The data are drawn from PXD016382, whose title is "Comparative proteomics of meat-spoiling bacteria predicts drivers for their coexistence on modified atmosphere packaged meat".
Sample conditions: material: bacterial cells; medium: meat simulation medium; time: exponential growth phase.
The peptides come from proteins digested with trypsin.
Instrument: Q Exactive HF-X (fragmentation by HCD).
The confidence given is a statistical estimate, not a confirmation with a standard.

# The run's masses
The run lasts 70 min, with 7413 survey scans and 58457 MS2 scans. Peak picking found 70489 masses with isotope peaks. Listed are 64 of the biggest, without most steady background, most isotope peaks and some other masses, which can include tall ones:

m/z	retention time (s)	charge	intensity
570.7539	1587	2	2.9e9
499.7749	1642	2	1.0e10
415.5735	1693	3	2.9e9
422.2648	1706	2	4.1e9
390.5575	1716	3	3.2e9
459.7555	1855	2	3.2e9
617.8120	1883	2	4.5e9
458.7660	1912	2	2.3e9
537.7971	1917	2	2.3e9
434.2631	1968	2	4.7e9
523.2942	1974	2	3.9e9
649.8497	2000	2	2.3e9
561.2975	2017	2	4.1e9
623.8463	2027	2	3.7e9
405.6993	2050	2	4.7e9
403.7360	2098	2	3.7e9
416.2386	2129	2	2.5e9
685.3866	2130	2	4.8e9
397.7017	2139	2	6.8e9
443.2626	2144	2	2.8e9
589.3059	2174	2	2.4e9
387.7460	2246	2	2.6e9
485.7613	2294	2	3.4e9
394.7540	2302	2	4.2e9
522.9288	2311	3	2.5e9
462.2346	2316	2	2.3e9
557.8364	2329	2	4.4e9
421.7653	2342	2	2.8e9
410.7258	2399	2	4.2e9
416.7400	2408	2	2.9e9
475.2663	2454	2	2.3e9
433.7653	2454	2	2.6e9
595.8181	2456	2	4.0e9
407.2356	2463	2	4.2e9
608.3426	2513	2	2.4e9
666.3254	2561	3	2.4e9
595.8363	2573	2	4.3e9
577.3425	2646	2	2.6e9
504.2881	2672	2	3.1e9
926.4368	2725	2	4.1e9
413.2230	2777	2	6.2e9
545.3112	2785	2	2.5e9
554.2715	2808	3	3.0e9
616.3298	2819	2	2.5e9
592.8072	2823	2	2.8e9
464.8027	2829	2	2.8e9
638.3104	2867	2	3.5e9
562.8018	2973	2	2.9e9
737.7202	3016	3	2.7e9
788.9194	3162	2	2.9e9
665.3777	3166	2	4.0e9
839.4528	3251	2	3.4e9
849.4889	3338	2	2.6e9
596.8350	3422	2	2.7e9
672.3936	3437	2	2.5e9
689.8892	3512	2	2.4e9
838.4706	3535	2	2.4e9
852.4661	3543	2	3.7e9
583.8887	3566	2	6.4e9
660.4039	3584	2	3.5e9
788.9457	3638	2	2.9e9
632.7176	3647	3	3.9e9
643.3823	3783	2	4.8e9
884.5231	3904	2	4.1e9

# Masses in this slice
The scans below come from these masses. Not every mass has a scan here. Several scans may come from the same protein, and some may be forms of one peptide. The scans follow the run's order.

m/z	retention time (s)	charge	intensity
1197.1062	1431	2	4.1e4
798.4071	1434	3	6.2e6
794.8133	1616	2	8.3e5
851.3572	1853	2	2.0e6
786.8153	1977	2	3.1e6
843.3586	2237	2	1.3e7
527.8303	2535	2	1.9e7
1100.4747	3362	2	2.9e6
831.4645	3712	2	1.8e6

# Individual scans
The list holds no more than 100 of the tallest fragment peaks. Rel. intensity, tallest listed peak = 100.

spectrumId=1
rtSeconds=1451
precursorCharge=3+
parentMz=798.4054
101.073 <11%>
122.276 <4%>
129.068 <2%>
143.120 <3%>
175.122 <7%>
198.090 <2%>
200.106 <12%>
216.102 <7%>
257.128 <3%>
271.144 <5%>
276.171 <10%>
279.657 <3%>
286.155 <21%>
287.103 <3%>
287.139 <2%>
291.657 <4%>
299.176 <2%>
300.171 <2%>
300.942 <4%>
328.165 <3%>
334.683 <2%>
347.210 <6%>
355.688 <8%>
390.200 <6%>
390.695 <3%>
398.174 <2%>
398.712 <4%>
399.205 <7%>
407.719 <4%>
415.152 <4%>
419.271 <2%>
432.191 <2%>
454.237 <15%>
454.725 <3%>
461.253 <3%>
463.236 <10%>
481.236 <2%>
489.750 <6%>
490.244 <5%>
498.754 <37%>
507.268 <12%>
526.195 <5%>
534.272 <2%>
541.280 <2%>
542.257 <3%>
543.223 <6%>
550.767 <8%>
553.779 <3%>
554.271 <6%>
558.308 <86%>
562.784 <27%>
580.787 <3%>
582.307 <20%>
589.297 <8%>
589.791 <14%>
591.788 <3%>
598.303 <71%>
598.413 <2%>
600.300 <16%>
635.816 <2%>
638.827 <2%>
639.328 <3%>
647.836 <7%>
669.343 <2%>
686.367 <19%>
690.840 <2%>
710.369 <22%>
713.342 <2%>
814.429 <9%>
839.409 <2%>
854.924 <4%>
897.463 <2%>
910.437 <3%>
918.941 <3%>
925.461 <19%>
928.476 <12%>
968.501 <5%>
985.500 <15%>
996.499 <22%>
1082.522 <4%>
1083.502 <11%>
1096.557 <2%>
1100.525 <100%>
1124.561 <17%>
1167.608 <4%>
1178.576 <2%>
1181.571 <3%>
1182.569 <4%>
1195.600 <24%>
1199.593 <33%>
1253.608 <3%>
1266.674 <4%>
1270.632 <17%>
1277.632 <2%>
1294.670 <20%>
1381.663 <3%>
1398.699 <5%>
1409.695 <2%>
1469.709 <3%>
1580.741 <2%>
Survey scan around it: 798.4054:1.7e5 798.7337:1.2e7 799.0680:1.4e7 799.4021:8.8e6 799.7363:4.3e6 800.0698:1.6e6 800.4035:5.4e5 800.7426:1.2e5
Sequence: REPAQQSQAQAVNGNQQPNATR
Estimated probability: 0.99
Alternatives: n/a
Protein: Cell division protein SepF (sepF, A0A1D2LWH4)
What each peak is:
101.073  imm Q
175.122  y(1)
198.090  internal-QS-H2O
200.106  internal-AQ
216.102  internal-QS
257.128  internal-QQ
271.144  y(5)-NH3^2+
276.171  y(2)
279.657  y(5)^2+
286.155  b(2)
287.139  internal-SQA
291.657  b(5)^2+
299.176  internal-QAV
328.165  internal-AQQ
334.683  y(6)-H2O^2+
347.210  y(3)
355.688  b(6)^2+
390.200  b(7)-H2O^2+
390.695  b(7)-NH3^2+
398.712  y(7)-H2O^2+
399.205  b(7)^2+
407.719  y(7)^2+
454.725  b(8)-NH3^2+
461.253  y(4)
463.236  b(8)^2+
489.750  b(9)-H2O^2+
490.244  b(9)-NH3^2+
498.754  b(9)^2+
541.280  y(5)-NH3
553.779  b(10)-H2O^2+
554.271  b(10)-NH3^2+
558.308  y(5)
562.784  b(10)^2+
582.307  b(5)
589.297  b(11)-H2O^2+
589.791  b(11)-NH3^2+
598.303  b(11)^2+
638.827  b(12)-H2O^2+
639.328  b(12)-NH3^2+
647.836  b(12)^2+
669.343  y(6)-NH3
686.367  y(6)
690.840  y(13)-NH3^2+
710.369  b(6)
814.429  y(7)
897.463  a(8)
925.461  b(8)
928.476  y(8)
968.501  a(9)
985.500  y(9)
996.499  b(9)
1082.522  y(10)-NH3
1124.561  b(10)
1167.608  a(11)
1178.576  b(11)-NH3
1195.600  b(11)
1266.674  a(12)
1277.632  b(12)-NH3
1294.670  b(12)

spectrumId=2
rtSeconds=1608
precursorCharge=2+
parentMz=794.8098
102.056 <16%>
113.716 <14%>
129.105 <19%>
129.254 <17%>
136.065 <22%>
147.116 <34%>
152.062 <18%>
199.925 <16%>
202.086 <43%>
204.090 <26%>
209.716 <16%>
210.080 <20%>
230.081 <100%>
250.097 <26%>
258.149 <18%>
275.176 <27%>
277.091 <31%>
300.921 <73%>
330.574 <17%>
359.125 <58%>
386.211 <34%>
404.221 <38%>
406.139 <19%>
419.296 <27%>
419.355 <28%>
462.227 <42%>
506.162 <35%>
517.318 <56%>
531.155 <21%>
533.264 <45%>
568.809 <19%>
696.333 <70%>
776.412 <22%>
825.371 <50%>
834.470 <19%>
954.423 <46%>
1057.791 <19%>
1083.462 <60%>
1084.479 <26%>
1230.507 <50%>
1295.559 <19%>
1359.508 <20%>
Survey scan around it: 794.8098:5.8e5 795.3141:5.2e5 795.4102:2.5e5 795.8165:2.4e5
Sequence: NDEM(ox)EEEYEEQK
Estimated probability: 0.99
Alternatives: n/a
Protein: Cell division protein SepF (sepF, A0A1D2LWH4)
What each peak is:
102.056  imm E
129.105  y(1)-H2O
147.116  y(1)
202.086  a(2)
230.081  b(2)
258.149  y(2)-NH3
275.176  y(2)
277.091  internal-EM(ox)
359.125  b(3)
386.211  y(3)-H2O
404.221  y(3)
506.162  b(4)
533.264  y(4)
696.333  y(5)
825.371  y(6)
954.423  y(7)
1083.462  y(8)
1230.507  y(9)

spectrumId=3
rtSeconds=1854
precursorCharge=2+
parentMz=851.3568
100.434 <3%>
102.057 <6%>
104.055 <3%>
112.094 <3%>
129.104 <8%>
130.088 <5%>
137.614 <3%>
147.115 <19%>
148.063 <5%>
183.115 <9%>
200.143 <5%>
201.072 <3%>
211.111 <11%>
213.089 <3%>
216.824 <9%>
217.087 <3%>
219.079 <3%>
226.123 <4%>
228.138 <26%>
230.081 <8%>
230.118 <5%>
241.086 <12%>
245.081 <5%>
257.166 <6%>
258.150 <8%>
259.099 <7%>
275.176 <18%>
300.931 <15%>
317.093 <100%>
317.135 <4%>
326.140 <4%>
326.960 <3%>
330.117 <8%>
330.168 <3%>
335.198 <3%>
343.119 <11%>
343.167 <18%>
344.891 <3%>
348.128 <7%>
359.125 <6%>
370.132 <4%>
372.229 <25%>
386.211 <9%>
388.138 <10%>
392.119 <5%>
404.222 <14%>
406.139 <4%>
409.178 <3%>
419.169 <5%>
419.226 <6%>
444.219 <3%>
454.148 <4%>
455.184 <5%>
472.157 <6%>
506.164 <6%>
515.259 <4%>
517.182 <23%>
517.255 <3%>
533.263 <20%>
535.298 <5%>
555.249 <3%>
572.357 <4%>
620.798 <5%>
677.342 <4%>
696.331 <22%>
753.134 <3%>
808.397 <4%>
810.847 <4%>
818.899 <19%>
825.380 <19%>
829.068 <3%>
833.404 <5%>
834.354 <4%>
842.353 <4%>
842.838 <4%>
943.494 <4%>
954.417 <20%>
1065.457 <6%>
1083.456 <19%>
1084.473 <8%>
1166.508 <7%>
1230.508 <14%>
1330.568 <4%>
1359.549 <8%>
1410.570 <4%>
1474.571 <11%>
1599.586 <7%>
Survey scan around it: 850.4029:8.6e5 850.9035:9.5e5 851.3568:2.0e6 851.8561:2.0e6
Relative to scan 2, this peptide measures about 113.09 Da heavier. Recurring here: that scan's y(2), y(3), y(4), y(5), y(6), y(7), y(8) and y(9). Moved by the same mass: scan 2's b(2) to 343.167 (b(3) here).
Sequence: LNDEM(ox)EEEYEEQK
Estimated probability: 0.99
Alternatives: n/a
Protein: Cell division protein SepF (sepF, A0A1D2LWH4)
What each peak is:
102.057  imm E
104.055  imm M
129.104  y(1)-H2O
130.088  y(1)-NH3
147.115  y(1)
200.143  a(2)
211.111  b(2)-NH3
228.138  b(2)
257.166  y(2)-H2O
258.150  y(2)-NH3
275.176  y(2)
326.140  b(3)-NH3
343.167  b(3)
359.125  internal-NDE
370.132  internal-EEE-H2O
386.211  y(3)-H2O
388.138  internal-EEE
392.119  internal-DEM(ox)
404.222  y(3)
455.184  b(4)-NH3
506.164  internal-NDEM(ox)
515.259  y(4)-H2O
533.263  y(4)
555.249  b(5)-CH4SO
696.331  y(5)
825.380  y(6)
842.353  precursor-H2O^2+
842.838  precursor-NH3^2+
954.417  y(7)
1065.457  y(8)-H2O
1083.456  y(8)
1166.508  y(9)-CH4SO
1230.508  y(9)
1359.549  y(10)
1410.570  y(11)-CH4SO
1474.571  y(11)

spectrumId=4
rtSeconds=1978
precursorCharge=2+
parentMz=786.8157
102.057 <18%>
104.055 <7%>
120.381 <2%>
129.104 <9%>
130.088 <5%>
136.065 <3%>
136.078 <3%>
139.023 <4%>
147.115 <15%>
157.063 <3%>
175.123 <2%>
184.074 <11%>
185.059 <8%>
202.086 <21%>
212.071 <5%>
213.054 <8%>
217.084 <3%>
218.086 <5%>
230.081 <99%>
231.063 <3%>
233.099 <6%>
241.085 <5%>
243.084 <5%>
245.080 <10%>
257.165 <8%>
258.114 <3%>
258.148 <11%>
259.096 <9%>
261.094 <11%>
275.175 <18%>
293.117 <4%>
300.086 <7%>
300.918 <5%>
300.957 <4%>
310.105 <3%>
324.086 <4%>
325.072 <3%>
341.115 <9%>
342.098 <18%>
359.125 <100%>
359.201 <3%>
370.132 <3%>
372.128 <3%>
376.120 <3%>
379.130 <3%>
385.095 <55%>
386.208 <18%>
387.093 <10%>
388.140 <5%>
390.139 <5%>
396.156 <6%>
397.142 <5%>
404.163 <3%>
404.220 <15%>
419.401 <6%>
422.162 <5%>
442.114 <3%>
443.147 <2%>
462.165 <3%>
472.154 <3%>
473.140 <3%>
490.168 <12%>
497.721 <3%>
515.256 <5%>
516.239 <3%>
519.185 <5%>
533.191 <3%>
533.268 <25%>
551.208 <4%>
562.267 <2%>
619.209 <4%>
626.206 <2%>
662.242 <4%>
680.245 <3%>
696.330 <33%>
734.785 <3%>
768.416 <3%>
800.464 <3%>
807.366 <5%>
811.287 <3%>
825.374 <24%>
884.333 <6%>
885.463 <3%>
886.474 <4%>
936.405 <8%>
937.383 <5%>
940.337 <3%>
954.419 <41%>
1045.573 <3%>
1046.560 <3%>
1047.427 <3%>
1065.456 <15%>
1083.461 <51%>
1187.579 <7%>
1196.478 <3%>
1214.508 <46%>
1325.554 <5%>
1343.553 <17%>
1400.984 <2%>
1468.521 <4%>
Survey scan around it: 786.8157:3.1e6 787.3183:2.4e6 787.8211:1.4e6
Compared with scan 2, the neutral mass is about 15.99 Da lighter. The peaks in common include scan 2's y(1), y(2), y(3), y(4), y(5), y(6), y(7) and y(8). Shifted by that mass: scan 2's b(4) to 490.168, y(9) to 1214.508.
Sequence: NDEMEEEYEEQK
Estimated probability: 0.99
Alternatives: n/a
Protein: Cell division protein SepF (sepF, A0A1D2LWH4)
What each peak is:
102.057  imm E
104.055  imm M
129.104  y(1)-H2O
130.088  y(1)-NH3
136.078  imm Y
147.115  y(1)
202.086  a(2)
212.071  b(2)-H2O
213.054  b(2)-NH3
217.084  internal-DE-CO
230.081  b(2)
233.099  internal-EM-CO
241.085  internal-EE-H2O
243.084  internal-EM-H2O
245.080  internal-DE
257.165  y(2)-H2O
258.114  internal-EQ
258.148  y(2)-NH3
259.096  internal-EE
261.094  internal-EM
275.175  y(2)
293.117  internal-EY
341.115  b(3)-H2O
342.098  b(3)-NH3
359.125  b(3)
370.132  internal-EEE-H2O
372.128  internal-EME-H2O
376.120  internal-DEM
386.208  y(3)-H2O
388.140  internal-EEE
390.139  internal-EME
404.220  y(3)
422.162  internal-EEY
472.154  b(4)-H2O
473.140  b(4)-NH3
490.168  b(4)
515.256  y(4)-H2O
516.239  y(4)-NH3
519.185  internal-EMEE
533.268  y(4)
551.208  internal-EEEY
619.209  b(5)
696.330  y(5)
807.366  y(6)-H2O
825.374  y(6)
936.405  y(7)-H2O
937.383  y(7)-NH3
954.419  y(7)
1065.456  y(8)-H2O
1083.461  y(8)
1214.508  y(9)
1343.553  y(10)

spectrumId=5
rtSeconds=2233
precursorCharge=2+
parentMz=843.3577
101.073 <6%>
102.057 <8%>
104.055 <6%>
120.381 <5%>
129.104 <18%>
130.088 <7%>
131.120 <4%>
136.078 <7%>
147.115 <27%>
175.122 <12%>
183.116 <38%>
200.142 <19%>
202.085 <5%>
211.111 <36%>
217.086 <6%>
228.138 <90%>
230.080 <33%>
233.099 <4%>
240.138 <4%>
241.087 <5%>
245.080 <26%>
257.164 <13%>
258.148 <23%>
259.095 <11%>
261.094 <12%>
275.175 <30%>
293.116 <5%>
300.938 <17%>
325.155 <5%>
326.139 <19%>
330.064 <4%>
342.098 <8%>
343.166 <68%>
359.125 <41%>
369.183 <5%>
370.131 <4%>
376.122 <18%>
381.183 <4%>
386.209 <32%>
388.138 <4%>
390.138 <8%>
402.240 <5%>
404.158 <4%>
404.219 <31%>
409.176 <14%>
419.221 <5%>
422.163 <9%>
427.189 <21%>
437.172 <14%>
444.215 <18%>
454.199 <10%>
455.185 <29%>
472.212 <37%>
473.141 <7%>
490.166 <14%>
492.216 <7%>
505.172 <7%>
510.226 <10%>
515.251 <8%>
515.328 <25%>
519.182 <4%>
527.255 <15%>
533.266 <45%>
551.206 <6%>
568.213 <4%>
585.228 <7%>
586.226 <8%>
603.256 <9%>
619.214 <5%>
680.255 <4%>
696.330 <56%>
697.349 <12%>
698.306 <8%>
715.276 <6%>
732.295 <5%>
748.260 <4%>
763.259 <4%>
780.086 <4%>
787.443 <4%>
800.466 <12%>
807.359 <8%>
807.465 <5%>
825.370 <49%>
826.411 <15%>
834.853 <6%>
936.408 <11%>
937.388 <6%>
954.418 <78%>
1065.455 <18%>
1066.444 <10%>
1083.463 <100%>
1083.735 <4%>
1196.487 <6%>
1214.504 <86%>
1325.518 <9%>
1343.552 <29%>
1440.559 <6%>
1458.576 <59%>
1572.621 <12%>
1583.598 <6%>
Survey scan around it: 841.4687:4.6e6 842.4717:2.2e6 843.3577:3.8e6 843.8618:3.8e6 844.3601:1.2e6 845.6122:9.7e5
Against scan 3, the neutral mass is about 16.00 Da lighter. Recurring here: that scan's y(1), y(2), y(3), y(4), y(5), y(6), y(7) and y(8). Shifted by that mass: scan 3's y(9) to 1214.504, y(10) to 1343.552, y(11) to 1458.576.
Sequence: LNDEMEEEYEEQK
Estimated probability: 0.99
Alternatives: n/a
Protein: Cell division protein SepF (sepF, A0A1D2LWH4)
What each peak is:
101.073  imm Q
102.057  imm E
104.055  imm M
129.104  y(1)-H2O
130.088  y(1)-NH3
136.078  imm Y
147.115  y(1)
200.142  a(2)
202.085  internal-ND-CO
211.111  b(2)-NH3
217.086  internal-DE-CO
228.138  b(2)
230.080  internal-ND
233.099  internal-EM-CO
241.087  internal-EE-H2O
245.080  internal-DE
257.164  y(2)-H2O
258.148  y(2)-NH3
259.095  internal-EE
261.094  internal-EM
275.175  y(2)
293.116  internal-EY
325.155  b(3)-H2O
326.139  b(3)-NH3
343.166  b(3)
359.125  internal-NDE
370.131  internal-EEE-H2O
376.122  internal-DEM
386.209  y(3)-H2O
388.138  internal-EEE
390.138  internal-EME
404.219  y(3)
422.163  internal-EEY
444.215  a(4)
454.199  b(4)-H2O
455.185  b(4)-NH3
472.212  b(4)
490.166  internal-NDEM
515.251  y(4)-H2O
519.182  internal-EMEE
533.266  y(4)
551.206  internal-EEEY
586.226  b(5)-NH3
603.256  b(5)
696.330  y(5)
715.276  b(6)-NH3
732.295  b(6)
807.359  y(6)-H2O
825.370  y(6)
834.853  precursor-NH3^2+
936.408  y(7)-H2O
937.388  y(7)-NH3
954.418  y(7)
1065.455  y(8)-H2O
1066.444  y(8)-NH3
1083.463  y(8)
1196.487  y(9)-H2O
1214.504  y(9)
1343.552  y(10)
1440.559  y(11)-H2O
1458.576  y(11)
1572.621  y(12)

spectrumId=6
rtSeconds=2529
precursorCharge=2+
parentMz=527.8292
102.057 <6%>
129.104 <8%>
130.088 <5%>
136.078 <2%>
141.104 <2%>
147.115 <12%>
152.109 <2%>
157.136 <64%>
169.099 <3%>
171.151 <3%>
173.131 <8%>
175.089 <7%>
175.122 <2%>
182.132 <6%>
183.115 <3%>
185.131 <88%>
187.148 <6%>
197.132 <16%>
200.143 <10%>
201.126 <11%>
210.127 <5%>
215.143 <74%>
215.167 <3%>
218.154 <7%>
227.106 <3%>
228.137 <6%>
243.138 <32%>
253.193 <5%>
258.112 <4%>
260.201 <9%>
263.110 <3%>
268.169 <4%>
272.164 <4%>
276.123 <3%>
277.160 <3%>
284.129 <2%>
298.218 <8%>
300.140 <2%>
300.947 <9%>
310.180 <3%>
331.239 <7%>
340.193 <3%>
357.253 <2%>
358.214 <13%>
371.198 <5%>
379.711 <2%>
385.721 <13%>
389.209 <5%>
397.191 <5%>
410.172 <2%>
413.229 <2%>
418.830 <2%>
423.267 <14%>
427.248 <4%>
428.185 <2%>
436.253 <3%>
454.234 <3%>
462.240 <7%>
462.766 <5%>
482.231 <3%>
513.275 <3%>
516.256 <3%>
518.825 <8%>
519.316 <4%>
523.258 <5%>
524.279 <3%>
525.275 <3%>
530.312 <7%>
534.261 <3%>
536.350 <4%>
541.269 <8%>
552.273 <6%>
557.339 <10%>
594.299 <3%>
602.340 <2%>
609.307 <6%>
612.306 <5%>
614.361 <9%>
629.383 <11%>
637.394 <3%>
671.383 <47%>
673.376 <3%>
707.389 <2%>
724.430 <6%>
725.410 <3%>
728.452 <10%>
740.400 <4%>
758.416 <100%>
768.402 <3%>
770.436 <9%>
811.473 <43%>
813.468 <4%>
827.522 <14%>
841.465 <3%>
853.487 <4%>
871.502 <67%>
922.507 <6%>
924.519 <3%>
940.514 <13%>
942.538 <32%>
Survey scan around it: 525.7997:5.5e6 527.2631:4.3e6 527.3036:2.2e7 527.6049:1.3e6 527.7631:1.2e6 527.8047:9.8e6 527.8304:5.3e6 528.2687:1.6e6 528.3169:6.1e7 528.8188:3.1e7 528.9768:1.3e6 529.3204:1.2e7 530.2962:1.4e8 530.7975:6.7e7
Sequence: QVVVVNLQR
Estimated probability: 0.90
Alternatives: n/a
Protein: Cell division protein SepF (sepF, A0A1D2LWH4)
What each peak is:
175.122  y(1)
200.143  a(2)
210.127  b(2)-H2O
228.137  b(2)
310.180  b(3)-NH3
518.825  precursor-H2O^2+
519.316  precursor-NH3^2+
530.312  y(4)
629.383  y(5)
728.452  y(6)
827.522  y(7)
Probably mixed in: IALSGGPELAK [z=2] - y(1) 147.115, b(2) 185.131, y(2) 218.154, b(3) 298.218, y(3) 331.239, y(5) 557.339, y(6) 614.361, y(7) 671.383, y(8) 758.416, y(9) 871.502, y(10) 942.538

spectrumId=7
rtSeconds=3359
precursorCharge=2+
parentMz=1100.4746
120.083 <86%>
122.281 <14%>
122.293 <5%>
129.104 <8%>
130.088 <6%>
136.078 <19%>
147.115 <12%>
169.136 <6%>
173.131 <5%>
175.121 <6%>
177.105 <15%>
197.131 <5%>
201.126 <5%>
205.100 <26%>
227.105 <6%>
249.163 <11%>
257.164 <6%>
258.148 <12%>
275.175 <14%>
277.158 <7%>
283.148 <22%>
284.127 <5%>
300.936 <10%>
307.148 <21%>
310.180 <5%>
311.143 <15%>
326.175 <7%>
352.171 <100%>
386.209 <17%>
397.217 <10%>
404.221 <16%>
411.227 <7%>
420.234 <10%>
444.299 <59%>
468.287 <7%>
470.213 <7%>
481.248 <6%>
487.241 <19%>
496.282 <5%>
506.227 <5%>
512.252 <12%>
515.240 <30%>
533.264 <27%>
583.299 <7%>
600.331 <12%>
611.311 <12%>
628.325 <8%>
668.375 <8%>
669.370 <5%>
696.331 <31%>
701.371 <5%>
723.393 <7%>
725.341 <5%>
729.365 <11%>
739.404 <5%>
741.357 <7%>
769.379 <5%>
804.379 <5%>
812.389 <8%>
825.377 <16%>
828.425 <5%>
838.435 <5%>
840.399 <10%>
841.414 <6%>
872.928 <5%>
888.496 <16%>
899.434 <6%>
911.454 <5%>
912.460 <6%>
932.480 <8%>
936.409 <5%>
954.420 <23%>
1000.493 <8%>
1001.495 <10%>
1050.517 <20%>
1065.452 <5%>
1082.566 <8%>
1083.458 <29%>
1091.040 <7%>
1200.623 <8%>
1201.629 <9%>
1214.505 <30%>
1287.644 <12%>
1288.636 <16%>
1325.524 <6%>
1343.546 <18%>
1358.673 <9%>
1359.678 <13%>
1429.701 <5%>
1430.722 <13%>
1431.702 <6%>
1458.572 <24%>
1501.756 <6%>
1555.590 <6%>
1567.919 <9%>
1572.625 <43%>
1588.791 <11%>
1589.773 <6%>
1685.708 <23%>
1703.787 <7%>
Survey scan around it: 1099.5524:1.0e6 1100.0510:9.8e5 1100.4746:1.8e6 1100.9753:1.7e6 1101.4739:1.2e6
Against scan 5, this peptide measures about 514.23 Da heavier. The peaks in common include that scan's y(5), y(6), y(7), y(8), y(9), y(10), y(11) and y(12).
Sequence: GFFYLNDEMEEEYEEQK
Estimated probability: 0.99
Alternatives: n/a
Protein: Cell division protein SepF (sepF, A0A1D2LWH4)
What each peak is:
120.083  imm F
129.104  y(1)-H2O
130.088  y(1)-NH3
136.078  imm Y
147.115  y(1)
177.105  a(2)
205.100  b(2)
249.163  internal-YL-CO
257.164  y(2)-H2O
258.148  y(2)-NH3
275.175  y(2)
277.158  internal-YL
283.148  internal-FY-CO
311.143  internal-FY
352.171  b(3)
386.209  y(3)-H2O
404.221  y(3)
487.241  a(4)
515.240  b(4)
533.264  y(4)
600.331  a(5)
628.325  b(5)
696.331  y(5)
725.341  b(6)-NH3
825.377  y(6)
936.409  y(7)-H2O
954.420  y(7)
1065.452  y(8)-H2O
1083.458  y(8)
1214.505  y(9)
1343.546  y(10)
1458.572  y(11)
1555.590  y(12)-NH3
1572.625  y(12)
1685.708  y(13)

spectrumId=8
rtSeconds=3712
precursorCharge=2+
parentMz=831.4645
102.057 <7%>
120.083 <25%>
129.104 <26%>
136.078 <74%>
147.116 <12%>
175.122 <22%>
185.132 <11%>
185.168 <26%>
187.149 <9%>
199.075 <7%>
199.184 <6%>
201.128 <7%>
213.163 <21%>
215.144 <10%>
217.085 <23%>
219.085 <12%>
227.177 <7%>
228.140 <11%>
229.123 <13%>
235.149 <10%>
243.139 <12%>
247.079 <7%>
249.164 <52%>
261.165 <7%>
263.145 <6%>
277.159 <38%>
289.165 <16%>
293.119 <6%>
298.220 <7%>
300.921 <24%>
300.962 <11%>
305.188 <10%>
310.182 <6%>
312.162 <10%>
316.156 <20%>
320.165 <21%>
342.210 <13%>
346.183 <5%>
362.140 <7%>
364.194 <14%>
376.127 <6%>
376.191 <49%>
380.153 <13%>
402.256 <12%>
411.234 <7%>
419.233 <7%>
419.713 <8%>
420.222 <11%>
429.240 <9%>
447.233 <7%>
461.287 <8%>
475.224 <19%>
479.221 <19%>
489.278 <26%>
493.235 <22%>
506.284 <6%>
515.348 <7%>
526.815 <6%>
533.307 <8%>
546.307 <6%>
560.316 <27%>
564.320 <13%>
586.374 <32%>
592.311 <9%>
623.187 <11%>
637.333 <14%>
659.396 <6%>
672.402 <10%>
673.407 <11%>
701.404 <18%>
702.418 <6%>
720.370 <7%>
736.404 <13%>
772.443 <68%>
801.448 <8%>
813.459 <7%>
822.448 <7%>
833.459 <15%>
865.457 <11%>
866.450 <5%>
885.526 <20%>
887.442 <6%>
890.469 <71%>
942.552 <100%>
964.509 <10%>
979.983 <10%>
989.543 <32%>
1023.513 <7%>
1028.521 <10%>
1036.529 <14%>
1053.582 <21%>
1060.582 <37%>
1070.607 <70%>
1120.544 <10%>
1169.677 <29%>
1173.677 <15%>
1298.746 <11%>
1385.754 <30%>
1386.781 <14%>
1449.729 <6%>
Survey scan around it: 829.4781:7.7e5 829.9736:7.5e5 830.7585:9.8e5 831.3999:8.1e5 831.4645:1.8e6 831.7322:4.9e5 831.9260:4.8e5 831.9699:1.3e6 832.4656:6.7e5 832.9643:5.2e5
Sequence: IYSEVQGIADALLNR
Estimated probability: 0.90
Alternatives: n/a
Protein: Cell division protein SepF (sepF, A0A1D2LWH4)
What each peak is:
102.057  imm E
136.078  imm Y
175.122  y(1)
185.132  internal-IA
199.075  internal-SE-H2O
199.184  internal-LL-CO
201.128  internal-EV-CO
217.085  internal-SE
227.177  internal-LL
229.123  internal-EV
249.164  a(2)
277.159  b(2)
289.165  y(2)
316.156  internal-SEV
346.183  b(3)-H2O
362.140  internal-YSE-H2O
364.194  b(3)
380.153  internal-YSE
402.256  y(3)
475.224  b(4)-H2O
479.221  internal-YSEV
493.235  b(4)
586.374  y(5)
592.311  b(5)
701.404  y(6)
720.370  b(6)
772.443  y(7)
822.448  precursor-H2O^2+
885.526  y(8)
890.469  b(8)
942.552  y(9)
1053.582  y(10)-NH3
1070.607  y(10)
1169.677  y(11)
1385.754  y(13)

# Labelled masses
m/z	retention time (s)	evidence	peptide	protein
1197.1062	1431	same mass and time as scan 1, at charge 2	REPAQQSQAQAVNGNQQPNATR	sepF
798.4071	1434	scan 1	REPAQQSQAQAVNGNQQPNATR	sepF
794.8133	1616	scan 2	NDEM(ox)EEEYEEQK	sepF
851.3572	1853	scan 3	LNDEM(ox)EEEYEEQK	sepF
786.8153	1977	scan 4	NDEMEEEYEEQK	sepF
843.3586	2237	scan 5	LNDEMEEEYEEQK	sepF
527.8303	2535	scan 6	QVVVVNLQR	sepF
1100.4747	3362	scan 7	GFFYLNDEMEEEYEEQK	sepF
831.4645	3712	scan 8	IYSEVQGIADALLNR	sepF

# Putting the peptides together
- Scans 1, 2, 3, 4, 5, 6, 7 and 8: 6 peptides of Cell division protein SepF (sepF, A0A1D2LWH4). These scans cover residues 9-25, 32-53 and 88-111 of its 165 residues.